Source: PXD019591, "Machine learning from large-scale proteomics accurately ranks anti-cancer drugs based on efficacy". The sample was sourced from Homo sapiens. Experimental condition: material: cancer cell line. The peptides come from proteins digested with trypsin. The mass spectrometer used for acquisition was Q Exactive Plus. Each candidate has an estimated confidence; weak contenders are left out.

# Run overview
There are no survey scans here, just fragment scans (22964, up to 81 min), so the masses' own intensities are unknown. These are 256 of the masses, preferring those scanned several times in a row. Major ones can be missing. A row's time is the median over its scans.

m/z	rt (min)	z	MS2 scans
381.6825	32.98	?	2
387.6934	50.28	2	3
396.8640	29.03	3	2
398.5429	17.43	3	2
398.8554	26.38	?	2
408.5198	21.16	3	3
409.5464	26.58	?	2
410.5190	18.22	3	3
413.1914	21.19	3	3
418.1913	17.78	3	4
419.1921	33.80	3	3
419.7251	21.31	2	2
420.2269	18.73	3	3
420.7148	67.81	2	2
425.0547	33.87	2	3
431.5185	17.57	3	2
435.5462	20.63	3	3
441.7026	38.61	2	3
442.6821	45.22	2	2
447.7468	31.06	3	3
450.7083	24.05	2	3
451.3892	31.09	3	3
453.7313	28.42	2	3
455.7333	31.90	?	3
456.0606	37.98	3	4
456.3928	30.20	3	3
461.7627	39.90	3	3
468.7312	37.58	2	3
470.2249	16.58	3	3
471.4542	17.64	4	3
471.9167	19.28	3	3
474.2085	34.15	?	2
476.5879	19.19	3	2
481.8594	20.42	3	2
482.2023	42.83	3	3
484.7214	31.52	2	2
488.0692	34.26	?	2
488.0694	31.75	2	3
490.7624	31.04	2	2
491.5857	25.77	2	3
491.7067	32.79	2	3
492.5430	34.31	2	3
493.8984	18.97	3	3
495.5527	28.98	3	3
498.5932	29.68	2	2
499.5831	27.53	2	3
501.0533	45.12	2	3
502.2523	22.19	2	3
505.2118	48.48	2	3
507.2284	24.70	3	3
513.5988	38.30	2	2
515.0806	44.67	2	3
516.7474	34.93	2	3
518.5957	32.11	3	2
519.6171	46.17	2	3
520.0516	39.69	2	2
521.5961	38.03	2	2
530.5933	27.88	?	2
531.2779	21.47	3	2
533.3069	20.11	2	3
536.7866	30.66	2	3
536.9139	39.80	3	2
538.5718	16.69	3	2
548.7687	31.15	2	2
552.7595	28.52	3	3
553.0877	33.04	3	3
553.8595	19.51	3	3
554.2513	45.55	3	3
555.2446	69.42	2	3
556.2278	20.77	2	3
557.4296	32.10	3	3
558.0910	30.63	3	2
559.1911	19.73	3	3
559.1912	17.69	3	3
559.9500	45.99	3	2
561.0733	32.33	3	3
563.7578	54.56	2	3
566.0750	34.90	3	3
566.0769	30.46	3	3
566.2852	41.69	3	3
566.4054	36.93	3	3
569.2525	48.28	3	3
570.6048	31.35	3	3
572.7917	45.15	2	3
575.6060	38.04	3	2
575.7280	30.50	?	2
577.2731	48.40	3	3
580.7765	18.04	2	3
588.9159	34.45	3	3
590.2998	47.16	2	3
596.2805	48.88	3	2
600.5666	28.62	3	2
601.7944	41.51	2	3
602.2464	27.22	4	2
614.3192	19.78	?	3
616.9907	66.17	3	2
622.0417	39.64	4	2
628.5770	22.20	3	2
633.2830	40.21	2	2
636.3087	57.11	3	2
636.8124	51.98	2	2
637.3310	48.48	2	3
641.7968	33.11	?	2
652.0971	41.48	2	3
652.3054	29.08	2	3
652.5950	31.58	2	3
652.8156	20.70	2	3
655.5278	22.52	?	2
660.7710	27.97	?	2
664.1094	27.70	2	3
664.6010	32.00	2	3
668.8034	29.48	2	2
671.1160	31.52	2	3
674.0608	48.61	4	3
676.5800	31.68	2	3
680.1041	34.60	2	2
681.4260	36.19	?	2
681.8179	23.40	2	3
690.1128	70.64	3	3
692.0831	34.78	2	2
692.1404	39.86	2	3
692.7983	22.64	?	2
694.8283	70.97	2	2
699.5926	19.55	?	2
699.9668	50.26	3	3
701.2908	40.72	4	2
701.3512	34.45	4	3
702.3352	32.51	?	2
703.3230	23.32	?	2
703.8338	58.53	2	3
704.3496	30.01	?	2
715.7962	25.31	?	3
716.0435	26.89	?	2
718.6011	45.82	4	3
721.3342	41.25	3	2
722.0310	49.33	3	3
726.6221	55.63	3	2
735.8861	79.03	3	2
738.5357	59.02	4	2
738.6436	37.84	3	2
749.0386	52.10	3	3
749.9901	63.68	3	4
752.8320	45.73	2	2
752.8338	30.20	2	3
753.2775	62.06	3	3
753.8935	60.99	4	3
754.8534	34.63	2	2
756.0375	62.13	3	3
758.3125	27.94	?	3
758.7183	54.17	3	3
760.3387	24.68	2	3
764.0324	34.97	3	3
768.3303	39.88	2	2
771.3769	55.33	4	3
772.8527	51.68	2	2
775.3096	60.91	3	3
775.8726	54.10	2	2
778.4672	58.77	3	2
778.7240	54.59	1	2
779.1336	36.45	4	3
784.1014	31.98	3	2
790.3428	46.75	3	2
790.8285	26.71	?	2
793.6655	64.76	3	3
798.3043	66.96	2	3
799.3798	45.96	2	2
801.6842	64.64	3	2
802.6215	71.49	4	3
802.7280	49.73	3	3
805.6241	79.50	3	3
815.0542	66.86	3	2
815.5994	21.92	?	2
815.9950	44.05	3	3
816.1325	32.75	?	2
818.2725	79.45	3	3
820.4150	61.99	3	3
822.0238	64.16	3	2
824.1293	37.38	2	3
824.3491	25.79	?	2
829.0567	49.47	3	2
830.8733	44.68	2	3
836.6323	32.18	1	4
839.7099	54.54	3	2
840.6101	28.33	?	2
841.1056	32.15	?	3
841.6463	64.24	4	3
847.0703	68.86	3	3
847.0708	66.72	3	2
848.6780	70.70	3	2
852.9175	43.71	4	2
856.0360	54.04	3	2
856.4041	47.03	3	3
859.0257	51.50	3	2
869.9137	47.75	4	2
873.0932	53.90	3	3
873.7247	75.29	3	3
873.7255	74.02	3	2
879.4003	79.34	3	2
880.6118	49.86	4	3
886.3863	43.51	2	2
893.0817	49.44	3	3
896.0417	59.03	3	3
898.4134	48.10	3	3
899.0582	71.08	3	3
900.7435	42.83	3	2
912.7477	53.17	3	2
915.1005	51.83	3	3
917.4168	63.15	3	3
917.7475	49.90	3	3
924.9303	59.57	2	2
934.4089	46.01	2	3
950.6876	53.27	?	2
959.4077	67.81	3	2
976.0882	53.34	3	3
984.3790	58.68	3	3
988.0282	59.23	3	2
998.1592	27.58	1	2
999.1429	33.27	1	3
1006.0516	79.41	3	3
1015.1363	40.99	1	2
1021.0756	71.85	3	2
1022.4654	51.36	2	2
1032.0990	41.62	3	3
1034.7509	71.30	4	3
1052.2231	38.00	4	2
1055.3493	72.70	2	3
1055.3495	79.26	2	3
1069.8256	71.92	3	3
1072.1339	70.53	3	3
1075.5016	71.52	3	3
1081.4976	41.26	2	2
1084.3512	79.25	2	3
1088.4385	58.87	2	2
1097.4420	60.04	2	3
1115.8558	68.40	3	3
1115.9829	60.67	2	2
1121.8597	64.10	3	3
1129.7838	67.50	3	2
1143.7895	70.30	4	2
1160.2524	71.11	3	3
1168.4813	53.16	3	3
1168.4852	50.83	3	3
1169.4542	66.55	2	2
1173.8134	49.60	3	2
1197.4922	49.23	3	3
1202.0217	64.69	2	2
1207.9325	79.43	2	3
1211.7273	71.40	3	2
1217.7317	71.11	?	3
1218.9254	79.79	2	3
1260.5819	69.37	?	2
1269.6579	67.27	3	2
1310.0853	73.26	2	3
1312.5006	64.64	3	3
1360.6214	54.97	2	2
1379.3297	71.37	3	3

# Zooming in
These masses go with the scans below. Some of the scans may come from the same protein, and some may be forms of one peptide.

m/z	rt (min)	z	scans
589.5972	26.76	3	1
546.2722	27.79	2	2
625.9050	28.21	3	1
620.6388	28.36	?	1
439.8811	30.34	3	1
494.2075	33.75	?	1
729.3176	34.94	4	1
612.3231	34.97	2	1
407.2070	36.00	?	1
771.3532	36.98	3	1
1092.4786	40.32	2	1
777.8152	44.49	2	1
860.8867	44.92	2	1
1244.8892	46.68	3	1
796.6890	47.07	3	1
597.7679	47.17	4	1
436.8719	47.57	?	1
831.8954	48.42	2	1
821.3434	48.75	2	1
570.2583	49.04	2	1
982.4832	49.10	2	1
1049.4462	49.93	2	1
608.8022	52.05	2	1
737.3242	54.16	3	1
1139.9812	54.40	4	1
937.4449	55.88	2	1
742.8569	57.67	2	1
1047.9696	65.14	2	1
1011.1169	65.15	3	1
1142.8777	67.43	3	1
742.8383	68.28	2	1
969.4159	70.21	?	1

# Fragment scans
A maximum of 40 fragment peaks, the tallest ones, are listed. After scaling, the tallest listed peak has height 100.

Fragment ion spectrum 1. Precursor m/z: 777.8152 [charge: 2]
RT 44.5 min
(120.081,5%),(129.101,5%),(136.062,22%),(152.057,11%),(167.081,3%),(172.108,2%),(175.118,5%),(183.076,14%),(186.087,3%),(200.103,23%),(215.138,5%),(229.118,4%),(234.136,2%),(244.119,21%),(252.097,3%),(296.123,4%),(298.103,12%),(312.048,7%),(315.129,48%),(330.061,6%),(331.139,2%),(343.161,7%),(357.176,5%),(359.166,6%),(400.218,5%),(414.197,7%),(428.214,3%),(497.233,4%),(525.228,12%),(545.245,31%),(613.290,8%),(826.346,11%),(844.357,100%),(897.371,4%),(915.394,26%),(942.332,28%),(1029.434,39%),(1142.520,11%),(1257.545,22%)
Proposed sequence: AQDLNAPSDWDS(ph)R, 99%
Ion assignments: 175.118 -> y1; 942.332 -> y7; 200.103 -> b2; 315.129 -> b3; 428.214 -> b4; 613.290 -> b6; 359.166 -> y3-H3PO4; 545.245 -> y4-H3PO4; 844.357 -> y7-H3PO4; 915.394 -> y8-H3PO4; 1029.434 -> y9-H3PO4; 1142.520 -> y10-H3PO4; 1257.545 -> y11-H3PO4; 183.076 -> b2-NH3; 298.103 -> b3-NH3; 525.228 -> b5-NH3; 172.108 -> a2; 400.218 -> a4; 186.087 -> internal NA; 229.118 -> internal DL; 343.161 -> internal DLN; 357.176 -> internal QDL; 414.197 -> internal DLNA

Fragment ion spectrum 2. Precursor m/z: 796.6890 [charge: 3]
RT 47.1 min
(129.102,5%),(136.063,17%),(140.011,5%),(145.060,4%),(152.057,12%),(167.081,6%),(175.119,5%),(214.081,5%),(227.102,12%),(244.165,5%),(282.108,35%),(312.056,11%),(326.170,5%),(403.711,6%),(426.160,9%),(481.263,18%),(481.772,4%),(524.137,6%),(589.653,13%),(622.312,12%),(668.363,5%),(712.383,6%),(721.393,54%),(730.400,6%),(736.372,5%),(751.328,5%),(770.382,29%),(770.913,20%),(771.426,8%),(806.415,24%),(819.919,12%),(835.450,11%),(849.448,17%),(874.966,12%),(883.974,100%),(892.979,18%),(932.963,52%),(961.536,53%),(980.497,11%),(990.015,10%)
Proposed sequence: SGS(ph)PDPEVPSRAS(ph)PPVWHAVR, 70%; alternatively SGS(ph)PDPEVPS(ph)RASPPVWHAVR, 15%
Ion assignments for the leading candidate: 175.119 -> y1; 668.363 -> y5; 961.536 -> y8; 770.382 -> y13²⁺; 819.919 -> y14²⁺; 932.963 -> y16²⁺; 145.060 -> b2; 312.056 -> b3; 524.137 -> b5; 326.170 -> y5-NH3²⁺; 721.393 -> y13-H3PO4²⁺; 835.450 -> y15-H3PO4²⁺; 883.974 -> y16-H3PO4²⁺; 990.015 -> y18-H3PO4²⁺; 214.081 -> b3-H3PO4; 426.160 -> b5-H3PO4; 751.328 -> b8-H3PO4; 227.102 -> internal PE

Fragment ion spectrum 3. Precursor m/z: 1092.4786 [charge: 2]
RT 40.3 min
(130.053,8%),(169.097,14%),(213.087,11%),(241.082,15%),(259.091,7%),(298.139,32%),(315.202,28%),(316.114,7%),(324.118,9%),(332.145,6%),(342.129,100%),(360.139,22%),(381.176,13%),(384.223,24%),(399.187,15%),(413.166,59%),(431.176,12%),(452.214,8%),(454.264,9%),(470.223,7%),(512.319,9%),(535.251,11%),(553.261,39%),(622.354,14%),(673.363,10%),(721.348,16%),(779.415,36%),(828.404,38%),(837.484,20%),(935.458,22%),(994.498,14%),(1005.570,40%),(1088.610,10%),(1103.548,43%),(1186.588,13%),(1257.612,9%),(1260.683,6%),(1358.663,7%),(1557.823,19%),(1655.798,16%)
Proposed sequence: (ac)-SETAPAETAT(ph)PAPVEKS(ph)PAK, 95%
Ion assignments: 315.202 -> y3; 935.458 -> y8; 1103.548 -> y10; 259.091 -> b2; 360.139 -> b3; 431.176 -> b4; 384.223 -> y4-H3PO4; 512.319 -> y5-H3PO4; 837.484 -> y8-H3PO4; 1005.570 -> y10-H3PO4; 1186.588 -> y11-H3PO4; 1257.612 -> y12-H3PO4; 1358.663 -> y13-H3PO4; 1655.798 -> y16-H3PO4; 828.404 -> y16-H3PO4²⁺; 241.082 -> b2-H2O; 342.129 -> b3-H2O; 413.166 -> b4-H2O; 332.145 -> a3; 169.097 -> internal AP; 298.139 -> internal PAE; 399.187 -> internal ETAP; 454.264 -> internal PVEK; 470.223 -> internal PAETA; 622.354 -> internal PAPVEK

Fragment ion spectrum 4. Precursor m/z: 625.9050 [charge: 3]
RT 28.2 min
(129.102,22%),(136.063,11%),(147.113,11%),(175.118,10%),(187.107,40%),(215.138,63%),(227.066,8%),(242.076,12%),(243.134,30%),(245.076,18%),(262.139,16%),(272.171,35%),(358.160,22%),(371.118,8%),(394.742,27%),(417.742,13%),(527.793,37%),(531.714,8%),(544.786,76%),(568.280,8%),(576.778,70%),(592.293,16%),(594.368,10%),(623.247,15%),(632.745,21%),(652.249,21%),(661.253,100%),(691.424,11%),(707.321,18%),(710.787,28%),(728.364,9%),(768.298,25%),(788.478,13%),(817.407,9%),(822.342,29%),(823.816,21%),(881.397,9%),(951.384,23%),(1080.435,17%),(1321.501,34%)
Proposed sequence: (pyro)-QDPGDNWEEGGGGGGGM(ox)EK, 90%
Ion assignments: 147.113 -> y1; 822.342 -> y10; 951.384 -> y11; 1080.435 -> y12; 227.066 -> b2; 129.102 -> y1-H2O; 531.714 -> y12-H2O²⁺; 768.298 -> y16-NH3²⁺

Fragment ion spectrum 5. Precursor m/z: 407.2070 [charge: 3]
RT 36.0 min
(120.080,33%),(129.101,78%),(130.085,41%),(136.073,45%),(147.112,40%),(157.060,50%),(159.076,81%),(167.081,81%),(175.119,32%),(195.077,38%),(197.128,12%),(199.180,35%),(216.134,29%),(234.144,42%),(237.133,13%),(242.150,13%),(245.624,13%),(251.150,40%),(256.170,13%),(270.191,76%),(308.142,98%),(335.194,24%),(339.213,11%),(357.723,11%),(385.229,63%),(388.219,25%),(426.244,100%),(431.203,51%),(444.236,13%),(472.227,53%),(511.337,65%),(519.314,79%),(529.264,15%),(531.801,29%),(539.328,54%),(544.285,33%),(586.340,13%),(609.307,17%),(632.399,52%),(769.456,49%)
Proposed sequence: SS(ph)PVHIIATSK, 80%; alternatively S(ph)SPVHIIATSK, 20%
Ion assignments for the leading candidate: 147.112 -> y1; 234.144 -> y2; 335.194 -> y3; 519.314 -> y5; 632.399 -> y6; 769.456 -> y7; 385.229 -> y7²⁺; 129.101 -> y1-H2O; 130.085 -> y1-NH3; 216.134 -> y2-H2O; 388.219 -> y4-H2O; 157.060 -> b2-H3PO4; 245.624 -> b5-H3PO4²⁺

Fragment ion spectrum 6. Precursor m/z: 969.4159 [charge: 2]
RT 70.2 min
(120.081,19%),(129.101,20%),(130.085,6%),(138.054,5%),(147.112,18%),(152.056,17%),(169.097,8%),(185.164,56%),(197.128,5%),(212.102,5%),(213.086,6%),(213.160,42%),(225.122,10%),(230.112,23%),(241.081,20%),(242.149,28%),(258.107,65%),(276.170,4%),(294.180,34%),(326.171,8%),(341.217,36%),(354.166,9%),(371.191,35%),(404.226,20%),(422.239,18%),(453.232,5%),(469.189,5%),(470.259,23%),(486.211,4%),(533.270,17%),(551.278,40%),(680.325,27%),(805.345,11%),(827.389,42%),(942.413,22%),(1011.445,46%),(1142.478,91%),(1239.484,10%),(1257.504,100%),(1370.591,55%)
Proposed sequence: VLQELDMS(ph)DFEEQFK, 99%
Ion assignments: 147.112 -> y1; 294.180 -> y2; 422.239 -> y3; 551.278 -> y4; 680.325 -> y5; 827.389 -> y6; 942.413 -> y7; 213.160 -> b2; 341.217 -> b3; 470.259 -> b4; 129.101 -> y1-H2O; 130.085 -> y1-NH3; 276.170 -> y2-H2O; 404.226 -> y3-H2O; 533.270 -> y4-H2O; 1011.445 -> y8-H3PO4; 1142.478 -> y9-H3PO4; 1257.504 -> y10-H3PO4; 1370.591 -> y11-H3PO4; 453.232 -> b4-NH3; 185.164 -> a2; 230.112 -> internal QE-CO; 242.149 -> internal LQ; 258.107 -> internal QE; 371.191 -> internal LQE; 120.081 -> Imm-F

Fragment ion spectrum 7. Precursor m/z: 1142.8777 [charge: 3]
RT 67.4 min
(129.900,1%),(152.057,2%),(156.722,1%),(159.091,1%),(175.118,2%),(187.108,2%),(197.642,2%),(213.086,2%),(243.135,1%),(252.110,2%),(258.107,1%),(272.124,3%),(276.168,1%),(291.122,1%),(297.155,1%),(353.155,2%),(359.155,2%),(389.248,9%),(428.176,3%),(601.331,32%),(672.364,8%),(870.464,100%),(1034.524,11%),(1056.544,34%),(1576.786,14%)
Proposed sequence: HNTPSLLEAALTQEAST(ph)PDSQVWPTAPDITR, 45%; alternatively HNTPSLLEAALTQEASTPDS(ph)QVWPTAPDITR, 30%; alternatively HNTPSLLEAALTQEAS(ph)TPDSQVWPTAPDITR, 15%
Ion assignments for the leading candidate: 175.118 -> y1; 276.168 -> y2; 389.248 -> y3; 601.331 -> y5; 672.364 -> y6; 870.464 -> y8; 1056.544 -> y9; 252.110 -> b2; 353.155 -> b3; 1034.524 -> b10; 1576.786 -> b15; 213.086 -> internal PD; 243.135 -> internal LE; 258.107 -> internal QE; 272.124 -> internal EAA; 359.155 -> internal TQE; 428.176 -> internal PDSQ; 159.091 -> Imm-W

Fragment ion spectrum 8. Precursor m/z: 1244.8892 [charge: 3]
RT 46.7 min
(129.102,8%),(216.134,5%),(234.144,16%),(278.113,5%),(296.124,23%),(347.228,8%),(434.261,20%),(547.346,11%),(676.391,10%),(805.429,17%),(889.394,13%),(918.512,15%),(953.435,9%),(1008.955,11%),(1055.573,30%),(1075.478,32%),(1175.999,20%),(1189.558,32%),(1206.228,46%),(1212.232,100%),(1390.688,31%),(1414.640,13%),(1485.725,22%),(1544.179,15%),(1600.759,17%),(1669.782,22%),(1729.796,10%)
Proposed sequence: S(ph)PEGEQEDRPGLHAYEKEDSDEVHLEELSLSK, 90%
Ion assignments: 234.144 -> y2; 347.228 -> y3; 434.261 -> y4; 547.346 -> y5; 676.391 -> y6; 805.429 -> y7; 918.512 -> y8; 1055.573 -> y9; 1600.759 -> y14; 1729.796 -> y15; 129.102 -> y1-H2O; 216.134 -> y2-H2O; 296.124 -> b3-H3PO4; 1414.640 -> b13-H3PO4; 889.394 -> b16-H3PO4²⁺; 953.435 -> b17-H3PO4²⁺; 1075.478 -> b19-H3PO4²⁺; 1212.232 -> p-H3PO4³⁺

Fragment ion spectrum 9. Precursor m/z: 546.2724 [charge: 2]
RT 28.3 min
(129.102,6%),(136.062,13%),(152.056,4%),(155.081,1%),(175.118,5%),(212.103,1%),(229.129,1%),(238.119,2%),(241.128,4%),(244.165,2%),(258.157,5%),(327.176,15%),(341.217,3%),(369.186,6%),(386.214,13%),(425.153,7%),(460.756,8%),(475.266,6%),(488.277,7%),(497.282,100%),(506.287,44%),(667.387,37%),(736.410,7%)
Proposed sequence: TRS(ph)PALPGGR, 90%
Ion assignments: 175.118 -> y1; 386.214 -> y4; 667.387 -> y7; 258.157 -> b2; 425.153 -> b3; 369.186 -> y4-NH3; 736.410 -> y8-H3PO4; 241.128 -> b2-NH3; 327.176 -> b3-H3PO4; 497.282 -> p-H3PO4²⁺; 155.081 -> internal PG; 212.103 -> internal PGG

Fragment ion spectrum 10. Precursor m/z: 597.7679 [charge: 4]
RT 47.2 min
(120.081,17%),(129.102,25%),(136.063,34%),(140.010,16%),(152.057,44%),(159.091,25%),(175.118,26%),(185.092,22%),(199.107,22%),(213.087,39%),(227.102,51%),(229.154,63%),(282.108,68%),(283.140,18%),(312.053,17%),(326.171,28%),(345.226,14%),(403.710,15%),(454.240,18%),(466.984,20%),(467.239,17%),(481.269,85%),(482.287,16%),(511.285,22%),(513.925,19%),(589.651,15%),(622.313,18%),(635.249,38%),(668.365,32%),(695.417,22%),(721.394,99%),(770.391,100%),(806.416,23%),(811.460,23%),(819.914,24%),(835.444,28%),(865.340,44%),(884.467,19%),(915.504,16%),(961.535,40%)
Proposed sequence: SGS(ph)PDPEVPSRAS(ph)PPVWHAVR, 65%; alternatively S(ph)GSPDPEVPSRAS(ph)PPVWHAVR, 10%; alternatively SGS(ph)PDPEVPS(ph)RASPPVWHAVR, 10%
Ion assignments for the leading candidate: 175.118 -> y1; 345.226 -> y3; 482.287 -> y4; 668.365 -> y5; 961.535 -> y8; 481.269 -> y8²⁺; 770.391 -> y13²⁺; 513.925 -> y13³⁺; 819.914 -> y14²⁺; 622.313 -> y16³⁺; 326.171 -> y5-NH3²⁺; 721.394 -> y13-H3PO4²⁺; 835.444 -> y15-H3PO4²⁺; 185.092 -> internal PS; 199.107 -> internal PE-CO; 213.087 -> internal PD; 227.102 -> internal PE; 159.091 -> Imm-W

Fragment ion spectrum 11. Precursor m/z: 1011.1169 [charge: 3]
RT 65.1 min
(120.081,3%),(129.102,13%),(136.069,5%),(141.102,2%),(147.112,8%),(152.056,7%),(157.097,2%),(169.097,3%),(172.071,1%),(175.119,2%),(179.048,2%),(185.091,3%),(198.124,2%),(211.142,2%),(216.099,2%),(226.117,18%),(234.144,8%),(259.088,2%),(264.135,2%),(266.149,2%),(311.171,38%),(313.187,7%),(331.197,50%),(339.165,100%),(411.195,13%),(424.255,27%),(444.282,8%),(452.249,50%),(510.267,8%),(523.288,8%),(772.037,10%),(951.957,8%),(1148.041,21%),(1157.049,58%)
Proposed sequence: (pyro)-QNLLAPQNAVS(ph)S(ph)EETNDFKQETLPSK, 25%; alternatively (pyro)-QNLLAPQNAVS(ph)SEET(ph)NDFKQETLPSK, 15%; alternatively (pyro)-QNLLAPQNAVSS(ph)EET(ph)NDFKQETLPSK, 15%; alternatively (pyro)-QNLLAPQNAVS(ph)SEETNDFKQET(ph)LPSK, 15%
Ion assignments for the leading candidate: 147.112 -> y1; 234.144 -> y2; 331.197 -> y3; 444.282 -> y4; 339.165 -> b3; 452.249 -> b4; 523.288 -> b5; 129.102 -> y1-H2O; 313.187 -> y3-H2O; 157.097 -> y3-H2O²⁺; 311.171 -> a3; 424.255 -> a4; 141.102 -> internal AP-CO; 169.097 -> internal AP; 185.091 -> internal PS; 198.124 -> internal PQ-CO; 211.142 -> internal LP; 216.099 -> internal TN; 226.117 -> internal PQ; 411.195 -> internal APQN; 510.267 -> internal PQNAV; 120.081 -> Imm-F

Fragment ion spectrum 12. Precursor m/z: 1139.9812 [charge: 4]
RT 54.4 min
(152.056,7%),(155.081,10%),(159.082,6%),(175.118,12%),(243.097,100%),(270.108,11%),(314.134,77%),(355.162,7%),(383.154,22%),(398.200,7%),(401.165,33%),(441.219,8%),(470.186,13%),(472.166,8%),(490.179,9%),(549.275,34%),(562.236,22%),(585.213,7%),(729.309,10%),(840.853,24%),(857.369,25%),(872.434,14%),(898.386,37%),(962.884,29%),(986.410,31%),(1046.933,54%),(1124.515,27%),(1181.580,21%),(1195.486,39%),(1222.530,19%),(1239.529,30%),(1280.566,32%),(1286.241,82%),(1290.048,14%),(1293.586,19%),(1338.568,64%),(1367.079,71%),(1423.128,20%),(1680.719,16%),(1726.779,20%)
Proposed sequence: (ac)-AEASSDPGAEEREELLGPTAQWS(ph)VEDEEEAVHEQC(cam)QHER, 95%
Ion assignments: 175.118 -> y1; 441.219 -> y3; 729.309 -> y5; 857.369 -> y6; 986.410 -> y7; 562.236 -> y8²⁺; 1222.530 -> y9; 1293.586 -> y10; 1680.719 -> y13; 840.853 -> y13²⁺; 962.884 -> y15²⁺; 243.097 -> b2; 314.134 -> b3; 401.165 -> b4; 1726.779 -> b16; 1046.933 -> y17-H3PO4²⁺; 1239.529 -> y20-H3PO4²⁺; 1290.048 -> y21-H3PO4²⁺; 1338.568 -> y22-H3PO4²⁺; 1367.079 -> y23-H3PO4²⁺; 383.154 -> b4-H2O; 470.186 -> b5-H2O; 585.213 -> b6-H2O; 155.081 -> internal PG; 270.108 -> internal DPG; 355.162 -> internal PGAE; 398.200 -> internal PTAQ

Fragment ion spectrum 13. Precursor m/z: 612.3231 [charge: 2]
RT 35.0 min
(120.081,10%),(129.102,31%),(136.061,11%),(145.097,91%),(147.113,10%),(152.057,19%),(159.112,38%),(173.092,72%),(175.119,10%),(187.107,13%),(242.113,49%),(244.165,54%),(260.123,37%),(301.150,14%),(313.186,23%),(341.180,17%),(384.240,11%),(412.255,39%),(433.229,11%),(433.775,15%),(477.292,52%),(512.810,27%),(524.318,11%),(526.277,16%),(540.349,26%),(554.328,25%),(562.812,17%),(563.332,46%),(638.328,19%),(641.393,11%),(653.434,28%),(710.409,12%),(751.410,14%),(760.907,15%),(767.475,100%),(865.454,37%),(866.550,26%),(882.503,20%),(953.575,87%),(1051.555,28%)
Proposed sequence: TASVNLKVS(ph)PK, 99%
Ion assignments: 147.113 -> y1; 244.165 -> y2; 638.328 -> y5; 751.410 -> y6; 865.454 -> y7; 433.229 -> y7²⁺; 1051.555 -> y9; 526.277 -> y9²⁺; 173.092 -> b2; 260.123 -> b3; 129.102 -> y1-H2O; 313.186 -> y3-H3PO4; 412.255 -> y4-H3PO4; 540.349 -> y5-H3PO4; 653.434 -> y6-H3PO4; 767.475 -> y7-H3PO4; 384.240 -> y7-H3PO4²⁺; 866.550 -> y8-H3PO4; 433.775 -> y8-H3PO4²⁺; 953.575 -> y9-H3PO4; 477.292 -> y9-H3PO4²⁺; 512.810 -> y10-H3PO4²⁺; 242.113 -> b3-H2O; 341.180 -> b4-H2O; 882.503 -> b9-H3PO4; 145.097 -> a2; 563.332 -> p-H3PO4²⁺; 159.112 -> internal SV-CO; 187.107 -> internal SV; 301.150 -> internal SVN

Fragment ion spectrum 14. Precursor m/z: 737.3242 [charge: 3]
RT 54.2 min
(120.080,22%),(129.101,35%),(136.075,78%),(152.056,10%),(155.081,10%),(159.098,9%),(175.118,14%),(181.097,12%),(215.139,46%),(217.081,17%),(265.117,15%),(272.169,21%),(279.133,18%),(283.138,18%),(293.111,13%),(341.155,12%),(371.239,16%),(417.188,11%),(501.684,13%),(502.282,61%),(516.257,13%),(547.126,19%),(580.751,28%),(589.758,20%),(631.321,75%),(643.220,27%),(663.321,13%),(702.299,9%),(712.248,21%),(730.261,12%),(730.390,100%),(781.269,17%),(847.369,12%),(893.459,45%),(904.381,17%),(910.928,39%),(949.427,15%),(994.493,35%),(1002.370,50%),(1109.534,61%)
Proposed sequence: RDS(ph)GFSSQGVDTYVEMRPV, 98%
Ion assignments: 215.139 -> y2; 371.239 -> y3; 502.282 -> y4; 631.321 -> y5; 730.390 -> y6; 893.459 -> y7; 994.493 -> y8; 1109.534 -> y9; 643.220 -> b5; 730.261 -> b6; 1002.370 -> b9; 501.684 -> b9²⁺; 341.155 -> b3-H3PO4; 712.248 -> b6-H2O; 847.369 -> b8-H3PO4; 904.381 -> b9-H3PO4; 949.427 -> b17-H3PO4²⁺; 217.081 -> internal DT; 265.117 -> internal TY; 417.188 -> internal EMR; 516.257 -> internal VEMR; 120.080 -> Imm-F; 136.075 -> Imm-Y

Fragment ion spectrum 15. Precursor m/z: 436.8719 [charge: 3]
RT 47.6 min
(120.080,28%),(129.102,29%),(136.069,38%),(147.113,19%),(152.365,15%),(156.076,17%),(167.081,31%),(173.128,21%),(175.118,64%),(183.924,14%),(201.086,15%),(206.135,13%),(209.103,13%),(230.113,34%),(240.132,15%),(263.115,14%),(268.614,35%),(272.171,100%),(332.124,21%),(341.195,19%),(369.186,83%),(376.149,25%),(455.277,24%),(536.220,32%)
Proposed sequence: TQMAEVLPS(ph)PR, 98%
Ion assignments: 175.118 -> y1; 272.171 -> y2; 536.220 -> y4; 268.614 -> y4²⁺; 230.113 -> b2; 341.195 -> y3-H3PO4; 332.124 -> internal MAE

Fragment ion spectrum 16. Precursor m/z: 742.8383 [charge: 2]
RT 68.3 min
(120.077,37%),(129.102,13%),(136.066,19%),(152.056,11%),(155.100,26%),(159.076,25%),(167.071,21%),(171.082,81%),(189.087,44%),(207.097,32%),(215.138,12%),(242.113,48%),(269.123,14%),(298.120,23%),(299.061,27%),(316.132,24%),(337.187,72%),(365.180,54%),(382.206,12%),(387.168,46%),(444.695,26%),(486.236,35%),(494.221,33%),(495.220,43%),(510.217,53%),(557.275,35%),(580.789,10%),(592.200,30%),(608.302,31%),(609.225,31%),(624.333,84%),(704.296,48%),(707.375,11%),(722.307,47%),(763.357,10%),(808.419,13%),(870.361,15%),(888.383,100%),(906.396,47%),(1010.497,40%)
Proposed sequence: QAS(ph)IELPSMAVAST, 99%
Ion assignments: 207.097 -> y2; 763.357 -> y8; 609.225 -> b5; 722.307 -> b6; 906.396 -> b8; 189.087 -> y2-H2O; 269.123 -> b3-H3PO4; 382.206 -> b4-H3PO4; 592.200 -> b5-NH3; 624.333 -> b6-H3PO4; 704.296 -> b6-H2O; 808.419 -> b8-H3PO4; 888.383 -> b8-H2O; 1010.497 -> b10-H3PO4; 298.120 -> internal PSM-H2O; 316.132 -> internal PSM; 387.168 -> internal PSMA; 486.236 -> internal PSMAV; 557.275 -> internal PSMAVA

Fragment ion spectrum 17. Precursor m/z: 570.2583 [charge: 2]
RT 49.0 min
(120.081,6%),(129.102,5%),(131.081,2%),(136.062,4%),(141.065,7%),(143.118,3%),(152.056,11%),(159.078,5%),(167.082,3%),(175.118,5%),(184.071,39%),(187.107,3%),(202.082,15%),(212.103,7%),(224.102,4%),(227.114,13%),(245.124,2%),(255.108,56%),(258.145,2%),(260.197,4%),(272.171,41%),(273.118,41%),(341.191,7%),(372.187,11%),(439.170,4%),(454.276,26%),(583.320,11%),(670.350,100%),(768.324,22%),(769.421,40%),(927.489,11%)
Proposed sequence: NSGLDTS(ph)LPR, 95%
Ion assignments: 175.118 -> y1; 272.171 -> y2; 768.324 -> y6; 202.082 -> b2; 372.187 -> b4; 454.276 -> y4-H3PO4; 670.350 -> y6-H3PO4; 927.489 -> y9-H3PO4; 184.071 -> b2-H2O; 258.145 -> internal SGL

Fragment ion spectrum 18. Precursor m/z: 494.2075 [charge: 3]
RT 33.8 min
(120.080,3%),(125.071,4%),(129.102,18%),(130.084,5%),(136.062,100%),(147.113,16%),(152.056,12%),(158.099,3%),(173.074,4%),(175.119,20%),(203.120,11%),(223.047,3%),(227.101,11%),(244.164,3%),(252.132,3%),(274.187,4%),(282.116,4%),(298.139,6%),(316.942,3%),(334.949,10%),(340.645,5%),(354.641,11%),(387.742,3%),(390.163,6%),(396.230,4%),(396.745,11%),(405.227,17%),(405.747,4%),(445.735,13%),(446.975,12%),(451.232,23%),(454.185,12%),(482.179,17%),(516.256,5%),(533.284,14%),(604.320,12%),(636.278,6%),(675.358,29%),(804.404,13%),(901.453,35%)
Proposed sequence: SMS(ph)GHPEAAQMVR, 50%; alternatively S(ph)MSGHPEAAQMVR, 45%
Ion assignments for the leading candidate: 175.119 -> y1; 274.187 -> y2; 405.227 -> y3; 203.120 -> y3²⁺; 533.284 -> y4; 604.320 -> y5; 675.358 -> y6; 804.404 -> y7; 901.453 -> y8; 451.232 -> y8²⁺; 516.256 -> y4-NH3; 482.179 -> b5-H3PO4; 354.641 -> b7-H3PO4²⁺; 390.163 -> b8-H3PO4²⁺; 227.101 -> internal PE; 298.139 -> internal PEA

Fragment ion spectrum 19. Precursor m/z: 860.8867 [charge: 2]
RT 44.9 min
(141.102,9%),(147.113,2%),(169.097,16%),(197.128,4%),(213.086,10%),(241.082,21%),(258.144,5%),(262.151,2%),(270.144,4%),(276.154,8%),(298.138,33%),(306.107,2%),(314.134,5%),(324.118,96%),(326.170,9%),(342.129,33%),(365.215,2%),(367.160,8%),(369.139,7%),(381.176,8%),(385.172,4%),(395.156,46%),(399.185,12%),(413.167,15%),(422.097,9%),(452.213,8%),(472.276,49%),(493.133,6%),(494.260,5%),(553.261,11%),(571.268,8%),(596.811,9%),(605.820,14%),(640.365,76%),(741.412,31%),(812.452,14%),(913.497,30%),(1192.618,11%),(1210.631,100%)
Proposed sequence: (ac)-S(ph)ETAPAETATPAPVEK, 95%
Ion assignments: 147.113 -> y1; 276.154 -> y2; 472.276 -> y4; 640.365 -> y6; 741.412 -> y7; 812.452 -> y8; 913.497 -> y9; 1210.631 -> y12; 605.820 -> y12²⁺; 258.144 -> y2-H2O; 1192.618 -> y12-H2O; 596.811 -> y12-H2O²⁺; 241.082 -> b2-H3PO4; 342.129 -> b3-H3PO4; 422.097 -> b3-H2O; 413.167 -> b4-H3PO4; 493.133 -> b4-H2O; 141.102 -> internal AP-CO; 169.097 -> internal AP; 197.128 -> internal PV; 270.144 -> internal TAP; 298.138 -> internal PAE; 326.170 -> internal PVE; 365.215 -> internal PAPV; 399.185 -> internal ETAP; 494.260 -> internal PAPVE; 571.268 -> internal PAETAT

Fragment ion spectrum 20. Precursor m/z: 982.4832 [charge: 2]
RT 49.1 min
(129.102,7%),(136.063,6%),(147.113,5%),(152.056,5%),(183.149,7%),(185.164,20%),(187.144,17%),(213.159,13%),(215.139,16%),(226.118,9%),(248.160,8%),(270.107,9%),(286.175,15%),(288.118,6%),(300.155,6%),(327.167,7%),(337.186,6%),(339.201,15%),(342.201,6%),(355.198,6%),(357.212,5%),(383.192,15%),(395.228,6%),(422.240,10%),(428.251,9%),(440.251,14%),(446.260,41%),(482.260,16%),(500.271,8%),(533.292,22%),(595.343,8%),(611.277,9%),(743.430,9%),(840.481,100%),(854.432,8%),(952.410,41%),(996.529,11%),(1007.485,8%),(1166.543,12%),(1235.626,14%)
Proposed sequence: VLEGTIEQSS(ph)PPLSPTTK, 95%; alternatively VLEGTIEQS(ph)SPPLSPTTK, 5%
Ion assignments for the leading candidate: 147.113 -> y1; 248.160 -> y2; 446.260 -> y4; 533.292 -> y5; 743.430 -> y7; 840.481 -> y8; 1007.485 -> y9; 213.159 -> b2; 342.201 -> b3; 500.271 -> b5; 129.102 -> y1-H2O; 428.251 -> y4-H2O; 996.529 -> y10-H3PO4; 482.260 -> b5-H2O; 595.343 -> b6-H2O; 185.164 -> a2; 187.144 -> internal TI-CO; 215.139 -> internal TI; 270.107 -> internal EGT-H2O; 288.118 -> internal EGT; 300.155 -> internal LEG; 395.228 -> internal PPLS

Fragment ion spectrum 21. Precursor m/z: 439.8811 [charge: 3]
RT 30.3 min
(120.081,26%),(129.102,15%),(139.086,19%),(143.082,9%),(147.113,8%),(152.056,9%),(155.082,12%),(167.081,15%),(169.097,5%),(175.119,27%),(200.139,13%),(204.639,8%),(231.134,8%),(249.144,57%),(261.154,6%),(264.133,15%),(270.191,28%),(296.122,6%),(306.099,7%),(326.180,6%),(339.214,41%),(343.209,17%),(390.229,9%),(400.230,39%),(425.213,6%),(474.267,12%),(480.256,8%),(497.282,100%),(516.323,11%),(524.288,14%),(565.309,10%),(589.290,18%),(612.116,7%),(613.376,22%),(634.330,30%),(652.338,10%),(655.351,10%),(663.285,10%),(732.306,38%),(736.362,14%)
Proposed sequence: RLS(ph)PESAPGPAR, 99%
Ion assignments: 175.119 -> y1; 343.209 -> y3; 400.230 -> y4; 497.282 -> y5; 249.144 -> y5²⁺; 655.351 -> y7; 270.191 -> b2; 663.285 -> b5; 326.180 -> y3-NH3; 480.256 -> y5-NH3; 339.214 -> b3-H3PO4; 565.309 -> b5-H3PO4; 652.338 -> b6-H3PO4; 732.306 -> b6-H2O; 155.082 -> internal PG; 169.097 -> internal AP

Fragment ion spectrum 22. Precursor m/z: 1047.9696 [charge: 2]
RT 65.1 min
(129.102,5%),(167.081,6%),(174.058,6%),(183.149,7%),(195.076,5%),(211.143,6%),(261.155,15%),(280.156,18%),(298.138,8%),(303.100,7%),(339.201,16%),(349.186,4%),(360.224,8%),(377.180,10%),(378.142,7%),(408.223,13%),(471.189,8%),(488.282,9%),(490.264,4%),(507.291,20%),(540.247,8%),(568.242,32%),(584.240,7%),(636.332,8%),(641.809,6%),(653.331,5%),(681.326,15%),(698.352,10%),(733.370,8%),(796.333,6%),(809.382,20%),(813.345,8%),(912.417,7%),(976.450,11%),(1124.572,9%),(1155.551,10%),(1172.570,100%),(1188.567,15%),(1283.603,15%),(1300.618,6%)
Proposed sequence: (ac)-MEVS(ph)PLQPVNENM(ox)QVNK, 65%; alternatively (ac)-MEVS(ph)P(ox)LQPVNENMQVNK, 20%; alternatively (ac)-M(ox)EVS(ph)PLQPVNENMQVNK, 10%; alternatively (ac)-MEVS(ph)PLQP(ox)VNENMQVNK, 5%
Ion assignments for the leading candidate: 261.155 -> y2; 360.224 -> y3; 488.282 -> y4; 1188.567 -> y10; 174.058 -> b1; 303.100 -> b2; 129.102 -> y1-H2O; 1124.572 -> y10-CH4SO; 471.189 -> b4-H3PO4; 568.242 -> b5-H3PO4; 681.326 -> b6-H3PO4; 809.382 -> b7-H3PO4; 339.201 -> internal PLQ; 378.142 -> internal S(ph)PL

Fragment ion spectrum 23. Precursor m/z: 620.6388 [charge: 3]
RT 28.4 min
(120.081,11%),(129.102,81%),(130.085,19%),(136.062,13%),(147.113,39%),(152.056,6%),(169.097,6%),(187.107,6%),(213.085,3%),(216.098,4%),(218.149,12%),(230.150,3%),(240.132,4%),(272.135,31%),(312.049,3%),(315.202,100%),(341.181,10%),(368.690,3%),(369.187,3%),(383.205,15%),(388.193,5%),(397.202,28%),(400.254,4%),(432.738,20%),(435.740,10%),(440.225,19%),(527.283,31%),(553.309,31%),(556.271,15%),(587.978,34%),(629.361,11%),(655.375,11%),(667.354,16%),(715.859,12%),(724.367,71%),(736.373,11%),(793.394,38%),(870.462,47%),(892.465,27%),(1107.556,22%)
Proposed sequence: RDPALNS(ph)GVSQKPDPAK, 99%
Ion assignments: 147.113 -> y1; 218.149 -> y2; 315.202 -> y3; 527.283 -> y5; 655.375 -> y6; 870.462 -> y8; 435.740 -> y8²⁺; 272.135 -> b2; 369.187 -> b3; 440.225 -> b4; 553.309 -> b5; 667.354 -> b6; 129.102 -> y1-H2O; 130.085 -> y1-NH3; 736.373 -> b7-H3PO4; 368.690 -> b7-H3PO4²⁺; 793.394 -> b8-H3PO4; 397.202 -> b8-H3PO4²⁺; 892.465 -> b9-H3PO4; 1107.556 -> b11-H3PO4; 724.367 -> b14-H3PO4²⁺; 587.978 -> p-H3PO4³⁺; 169.097 -> internal PA; 187.107 -> internal VS; 213.085 -> internal DP; 216.098 -> internal SQ; 341.181 -> internal KPD

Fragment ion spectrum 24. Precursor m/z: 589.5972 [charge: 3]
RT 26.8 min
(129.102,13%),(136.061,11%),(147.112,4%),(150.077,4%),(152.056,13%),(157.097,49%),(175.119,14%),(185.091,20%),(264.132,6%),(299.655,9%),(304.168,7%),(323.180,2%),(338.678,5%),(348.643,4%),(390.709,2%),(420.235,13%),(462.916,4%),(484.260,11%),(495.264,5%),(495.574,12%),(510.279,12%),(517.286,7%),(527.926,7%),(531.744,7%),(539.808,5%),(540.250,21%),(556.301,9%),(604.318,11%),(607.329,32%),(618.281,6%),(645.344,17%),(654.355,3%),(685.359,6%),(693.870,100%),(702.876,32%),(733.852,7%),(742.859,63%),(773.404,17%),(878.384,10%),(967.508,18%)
Proposed sequence: SPPPRS(ph)PPPS(ph)PPTHR, 80%; alternatively S(ph)PPPRSPPPS(ph)PPTHR, 15%
Ion assignments for the leading candidate: 175.119 -> y1; 510.279 -> y4; 607.329 -> y5; 304.168 -> y5²⁺; 185.091 -> b2; 338.678 -> y6-H3PO4²⁺; 773.404 -> y7-H3PO4; 967.508 -> y9-H3PO4; 484.260 -> y9-H3PO4²⁺; 742.859 -> y13-H3PO4²⁺; 264.132 -> b3-H2O; 517.286 -> b5-H2O; 604.318 -> b6-H3PO4; 878.384 -> b8-H2O; 531.744 -> b10-H3PO4²⁺; 157.097 -> a2

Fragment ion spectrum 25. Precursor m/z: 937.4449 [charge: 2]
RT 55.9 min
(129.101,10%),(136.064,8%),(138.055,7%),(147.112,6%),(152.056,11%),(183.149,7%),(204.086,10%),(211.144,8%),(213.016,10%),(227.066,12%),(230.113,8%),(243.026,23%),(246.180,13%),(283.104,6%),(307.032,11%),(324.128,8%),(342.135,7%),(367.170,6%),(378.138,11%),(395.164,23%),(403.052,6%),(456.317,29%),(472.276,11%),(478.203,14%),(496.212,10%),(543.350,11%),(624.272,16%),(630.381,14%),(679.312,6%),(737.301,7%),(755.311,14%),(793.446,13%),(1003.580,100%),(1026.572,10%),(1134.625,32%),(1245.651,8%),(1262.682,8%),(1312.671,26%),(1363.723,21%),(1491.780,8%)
Proposed sequence: SS(ph)QGATQMPLYSSPIVK, 60%; alternatively S(ph)SQGATQMPLYSSPIVK, 40%
Ion assignments for the leading candidate: 147.112 -> y1; 246.180 -> y2; 456.317 -> y4; 543.350 -> y5; 630.381 -> y6; 793.446 -> y7; 1003.580 -> y9; 1134.625 -> y10; 1262.682 -> y11; 1363.723 -> y12; 1491.780 -> y14; 129.101 -> y1-H2O; 1245.651 -> y11-NH3; 342.135 -> b4-H3PO4; 183.149 -> internal PL-CO; 211.144 -> internal PL; 230.113 -> internal TQ

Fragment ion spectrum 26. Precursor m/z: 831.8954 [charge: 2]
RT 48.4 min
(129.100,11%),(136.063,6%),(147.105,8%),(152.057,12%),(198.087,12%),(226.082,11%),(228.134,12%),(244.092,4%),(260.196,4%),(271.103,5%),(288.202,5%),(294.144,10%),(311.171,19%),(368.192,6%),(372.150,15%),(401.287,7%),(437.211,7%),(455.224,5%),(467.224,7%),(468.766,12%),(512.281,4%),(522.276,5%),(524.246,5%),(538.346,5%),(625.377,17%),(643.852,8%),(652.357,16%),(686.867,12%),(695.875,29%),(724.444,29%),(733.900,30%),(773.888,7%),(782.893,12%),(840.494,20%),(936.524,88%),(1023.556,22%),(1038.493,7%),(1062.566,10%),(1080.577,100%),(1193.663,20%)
Proposed sequence: SSS(ph)QLGSPDVSHLIR, 90%
Ion assignments: 288.202 -> y2; 401.287 -> y3; 538.346 -> y4; 625.377 -> y5; 724.444 -> y6; 936.524 -> y8; 468.766 -> y8²⁺; 1023.556 -> y9; 512.281 -> y9²⁺; 1080.577 -> y10; 1193.663 -> y11; 1062.566 -> y10-H2O; 652.357 -> y12-H2O²⁺; 695.875 -> y13-H3PO4²⁺; 244.092 -> b3-H3PO4; 372.150 -> b4-H3PO4

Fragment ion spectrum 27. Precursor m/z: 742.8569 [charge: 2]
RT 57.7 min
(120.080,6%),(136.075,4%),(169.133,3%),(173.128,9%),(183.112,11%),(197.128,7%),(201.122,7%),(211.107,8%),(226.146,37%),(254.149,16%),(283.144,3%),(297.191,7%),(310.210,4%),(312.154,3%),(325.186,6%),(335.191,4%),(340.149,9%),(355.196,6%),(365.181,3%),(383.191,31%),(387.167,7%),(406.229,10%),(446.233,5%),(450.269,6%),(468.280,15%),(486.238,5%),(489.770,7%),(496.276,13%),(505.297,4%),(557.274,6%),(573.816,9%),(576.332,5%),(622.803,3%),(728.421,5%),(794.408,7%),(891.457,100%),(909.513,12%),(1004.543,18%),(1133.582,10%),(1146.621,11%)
Proposed sequence: AS(ph)IELPSMAVASTK, 99%
Ion assignments: 335.191 -> y3; 406.229 -> y4; 505.297 -> y5; 576.332 -> y6; 794.408 -> y8; 891.457 -> y9; 446.233 -> y9²⁺; 1004.543 -> y10; 1133.582 -> y11; 254.149 -> b3-H3PO4; 383.191 -> b4-H3PO4; 496.276 -> b5-H3PO4; 387.167 -> internal PSMA; 486.238 -> internal PSMAV; 557.274 -> internal PSMAVA

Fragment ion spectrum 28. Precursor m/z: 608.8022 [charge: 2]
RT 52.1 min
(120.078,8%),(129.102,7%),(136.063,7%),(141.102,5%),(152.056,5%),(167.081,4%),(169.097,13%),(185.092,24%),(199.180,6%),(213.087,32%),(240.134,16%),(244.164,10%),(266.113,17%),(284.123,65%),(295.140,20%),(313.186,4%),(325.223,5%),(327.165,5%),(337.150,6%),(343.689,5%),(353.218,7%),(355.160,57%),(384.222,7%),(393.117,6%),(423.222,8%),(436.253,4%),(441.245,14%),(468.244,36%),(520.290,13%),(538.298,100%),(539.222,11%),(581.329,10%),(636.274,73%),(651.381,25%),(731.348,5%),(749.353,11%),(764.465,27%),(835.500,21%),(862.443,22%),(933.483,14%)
Proposed sequence: DPAALLPGAS(ph)PK, 99%
Ion assignments: 244.164 -> y2; 539.222 -> y5; 636.274 -> y6; 749.353 -> y7; 862.443 -> y8; 933.483 -> y9; 213.087 -> b2; 284.123 -> b3; 355.160 -> b4; 468.244 -> b5; 581.329 -> b6; 129.102 -> y1-H2O; 313.186 -> y3-H3PO4; 384.222 -> y4-H3PO4; 441.245 -> y5-H3PO4; 538.298 -> y6-H3PO4; 651.381 -> y7-H3PO4; 731.348 -> y7-H2O; 764.465 -> y8-H3PO4; 835.500 -> y9-H3PO4; 266.113 -> b3-H2O; 337.150 -> b4-H2O; 185.092 -> a2; 327.165 -> a4; 141.102 -> internal PA-CO; 169.097 -> internal PA; 240.134 -> internal PAA; 353.218 -> internal PAAL; 393.117 -> internal PGAS(ph)

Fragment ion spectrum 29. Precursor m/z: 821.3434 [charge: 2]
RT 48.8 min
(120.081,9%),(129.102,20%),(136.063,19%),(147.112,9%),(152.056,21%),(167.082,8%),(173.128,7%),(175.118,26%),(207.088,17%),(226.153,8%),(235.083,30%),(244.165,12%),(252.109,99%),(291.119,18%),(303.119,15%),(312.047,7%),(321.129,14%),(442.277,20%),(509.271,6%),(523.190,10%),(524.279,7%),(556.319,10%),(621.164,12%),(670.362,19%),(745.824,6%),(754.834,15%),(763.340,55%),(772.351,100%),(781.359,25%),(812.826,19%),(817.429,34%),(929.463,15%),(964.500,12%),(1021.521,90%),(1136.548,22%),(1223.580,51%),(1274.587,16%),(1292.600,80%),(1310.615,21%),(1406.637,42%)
Proposed sequence: HNS(ph)SDGFFNNGPLR, 95%
Ion assignments: 175.118 -> y1; 442.277 -> y4; 556.319 -> y5; 670.362 -> y6; 817.429 -> y7; 964.500 -> y8; 1021.521 -> y9; 1136.548 -> y10; 1223.580 -> y11; 252.109 -> b2; 621.164 -> b5; 1292.600 -> y12-H3PO4; 1406.637 -> y13-H3PO4; 235.083 -> b2-NH3; 321.129 -> b3-H3PO4; 523.190 -> b5-H3PO4; 772.351 -> p-H3PO4²⁺; 812.826 -> p-NH3²⁺; 120.081 -> Imm-F

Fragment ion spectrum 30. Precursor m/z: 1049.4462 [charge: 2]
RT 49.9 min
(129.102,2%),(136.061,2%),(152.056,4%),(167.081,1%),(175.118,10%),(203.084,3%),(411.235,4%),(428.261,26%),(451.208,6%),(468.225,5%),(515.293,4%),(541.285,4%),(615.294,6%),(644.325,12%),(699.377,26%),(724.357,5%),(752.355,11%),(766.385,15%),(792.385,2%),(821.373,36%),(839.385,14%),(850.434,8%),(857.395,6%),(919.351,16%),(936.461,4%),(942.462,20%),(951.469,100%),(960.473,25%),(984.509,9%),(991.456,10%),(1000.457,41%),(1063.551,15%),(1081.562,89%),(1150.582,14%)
Proposed sequence: AMVS(ph)PFHS(ph)PPSTPSSPGVR, 99%
Ion assignments: 175.118 -> y1; 428.261 -> y4; 515.293 -> y5; 699.377 -> y7; 984.509 -> y10; 1081.562 -> y11; 541.285 -> y11²⁺; 203.084 -> b2; 411.235 -> y4-NH3; 1063.551 -> y11-H2O; 1150.582 -> y12-H3PO4; 644.325 -> y13-H3PO4²⁺; 766.385 -> y15-H3PO4²⁺; 468.225 -> b5-H3PO4; 615.294 -> b6-H3PO4; 752.355 -> b7-H3PO4; 919.351 -> b8-H3PO4; 1000.457 -> p-H3PO4²⁺

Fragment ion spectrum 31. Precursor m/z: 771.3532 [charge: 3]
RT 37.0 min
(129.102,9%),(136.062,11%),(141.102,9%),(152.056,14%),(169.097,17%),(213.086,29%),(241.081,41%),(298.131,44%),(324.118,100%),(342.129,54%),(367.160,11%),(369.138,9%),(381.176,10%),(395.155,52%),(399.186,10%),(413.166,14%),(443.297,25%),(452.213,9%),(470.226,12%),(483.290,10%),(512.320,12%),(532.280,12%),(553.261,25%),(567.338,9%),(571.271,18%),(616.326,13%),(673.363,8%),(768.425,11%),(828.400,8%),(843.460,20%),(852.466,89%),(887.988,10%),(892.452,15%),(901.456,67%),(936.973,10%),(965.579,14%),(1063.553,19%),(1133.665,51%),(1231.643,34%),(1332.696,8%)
Relative to scan 3, this peptide measures about 128.10 Da heavier. Shifted by that mass: that scan's y3 to 443.297 (y4 here), y8 to 1063.553 (y9 here), y10 to 1231.643 (y11 here).
Proposed sequence: (ac)-S(ph)ETAPAETATPAPVEKS(ph)PAKK, 80%; alternatively (ac)-SET(ph)APAETATPAPVEKS(ph)PAKK, 10%
Ion assignments for the leading candidate: 443.297 -> y4; 1063.553 -> y9; 532.280 -> y9²⁺; 1231.643 -> y11; 616.326 -> y11²⁺; 1332.696 -> y12; 901.456 -> y17²⁺; 936.973 -> y18²⁺; 129.102 -> y1-H2O; 512.320 -> y5-H3PO4; 965.579 -> y9-H3PO4; 483.290 -> y9-H3PO4²⁺; 1133.665 -> y11-H3PO4; 567.338 -> y11-H3PO4²⁺; 768.425 -> y15-H3PO4²⁺; 852.466 -> y17-H3PO4²⁺; 892.452 -> y17-H2O²⁺; 887.988 -> y18-H3PO4²⁺; 241.081 -> b2-H3PO4; 342.129 -> b3-H3PO4; 413.166 -> b4-H3PO4; 141.102 -> internal AP-CO; 169.097 -> internal AP; 399.186 -> internal ETAP; 470.226 -> internal PAETA; 571.271 -> internal PAETAT

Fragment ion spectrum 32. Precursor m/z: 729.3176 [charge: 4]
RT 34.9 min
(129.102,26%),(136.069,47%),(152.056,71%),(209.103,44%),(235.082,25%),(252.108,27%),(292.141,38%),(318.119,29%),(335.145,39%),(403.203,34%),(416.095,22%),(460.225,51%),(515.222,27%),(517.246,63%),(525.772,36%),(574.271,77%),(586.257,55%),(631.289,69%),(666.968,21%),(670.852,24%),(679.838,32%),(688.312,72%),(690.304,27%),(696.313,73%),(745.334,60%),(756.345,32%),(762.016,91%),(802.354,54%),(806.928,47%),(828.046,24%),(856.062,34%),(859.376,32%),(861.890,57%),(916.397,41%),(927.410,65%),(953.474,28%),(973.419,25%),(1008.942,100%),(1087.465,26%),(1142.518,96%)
Proposed sequence: unknown

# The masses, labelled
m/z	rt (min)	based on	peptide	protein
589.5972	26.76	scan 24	SPPPRS(ph)PPPS(ph)PPTHR (site uncertain)	POM121
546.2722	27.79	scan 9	TRS(ph)PALPGGR	MEFV
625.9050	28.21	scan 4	(pyro)-QDPGDNWEEGGGGGGGM(ox)EK	CDV3
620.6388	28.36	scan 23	RDPALNS(ph)GVSQKPDPAK	TOP2A
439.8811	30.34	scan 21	RLS(ph)PESAPGPAR	EZHIP
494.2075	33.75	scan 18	SMS(ph)GHPEAAQMVR (site uncertain)	CKAP5
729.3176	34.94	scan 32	no label	-
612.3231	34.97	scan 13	TASVNLKVS(ph)PK	PSIP1
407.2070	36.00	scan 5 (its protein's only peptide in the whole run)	SS(ph)PVHIIATSK (site uncertain)	HBP1 (rests on one peptide)
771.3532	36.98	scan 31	(ac)-S(ph)ETAPAETATPAPVEKS(ph)PAKK (site uncertain)	H1-5
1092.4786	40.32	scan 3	(ac)-SETAPAETAT(ph)PAPVEKS(ph)PAK	H1-5
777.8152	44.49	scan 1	AQDLNAPSDWDS(ph)R	SPP1
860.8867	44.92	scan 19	(ac)-S(ph)ETAPAETATPAPVEK	H1-5
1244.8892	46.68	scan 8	S(ph)PEGEQEDRPGLHAYEKEDSDEVHLEELSLSK	LSP1
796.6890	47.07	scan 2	SGS(ph)PDPEVPSRAS(ph)PPVWHAVR (site uncertain)	EZHIP
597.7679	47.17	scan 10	SGS(ph)PDPEVPSRAS(ph)PPVWHAVR (site uncertain)	EZHIP
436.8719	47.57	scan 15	TQMAEVLPS(ph)PR	TOP2A
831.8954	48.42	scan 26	SSS(ph)QLGSPDVSHLIR	TANC2
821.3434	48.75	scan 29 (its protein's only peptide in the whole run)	HNS(ph)SDGFFNNGPLR	GPBP1L1 (rests on one peptide)
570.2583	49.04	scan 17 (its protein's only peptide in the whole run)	NSGLDTS(ph)LPR	EVA1C (rests on one peptide)
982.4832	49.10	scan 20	VLEGTIEQSS(ph)PPLSPTTK (site uncertain)	LSP1
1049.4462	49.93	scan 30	AMVS(ph)PFHS(ph)PPSTPSSPGVR	RCSD1
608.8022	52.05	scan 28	DPAALLPGAS(ph)PK	RCSD1
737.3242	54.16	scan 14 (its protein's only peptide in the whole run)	RDS(ph)GFSSQGVDTYVEMRPV	CSF1R (rests on one peptide)
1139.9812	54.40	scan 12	(ac)-AEASSDPGAEEREELLGPTAQWS(ph)VEDEEEAVHEQC(cam)QHER	LSP1
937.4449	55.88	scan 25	SS(ph)QGATQMPLYSSPIVK (site uncertain)	LIPE
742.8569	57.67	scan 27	AS(ph)IELPSMAVASTK	LSP1
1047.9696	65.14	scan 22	(ac)-MEVS(ph)PLQPVNENM(ox)QVNK (site uncertain)	TOP2A
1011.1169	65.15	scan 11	(pyro)-QNLLAPQNAVS(ph)S(ph)EETNDFKQETLPSK (only a guess)	SPP1, if the peptide is right
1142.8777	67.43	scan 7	HNTPSLLEAALTQEAST(ph)PDSQVWPTAPDITR (site uncertain)	EDC4
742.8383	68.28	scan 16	QAS(ph)IELPSMAVAST	LSP1
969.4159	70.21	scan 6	VLQELDMS(ph)DFEEQFK	FMNL1

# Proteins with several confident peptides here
- Scans 2, 10 and 21: 2 peptides of EZH inhibitory protein (EZHIP, Q86X51). These scans cover residues 257-268 and 385-405 of its 503 residues.
- Scans 3, 19 and 31: 3 peptides of Histone H1.5 (H1-5, P16401). These scans cover residues 2-22 of its 226 residues.
- Scans 8, 12, 16, 20 and 27: 5 peptides of Lymphocyte-specific protein 1 (LSP1, P33241). These scans cover residues 2-40, 111-142, 180-197 and 250-264 of its 339 residues.
- Scans 15, 22 and 23: 3 peptides of DNA topoisomerase 2-alpha (TOP2A, P11388). These scans cover residues 1-17, 1205-1215 and 1443-1459 of its 1531 residues.
- Scans 28 and 30: 2 peptides of CapZ-interacting protein (RCSD1, Q6JBY9). These scans cover residues 96-107 and 113-131 of its 416 residues.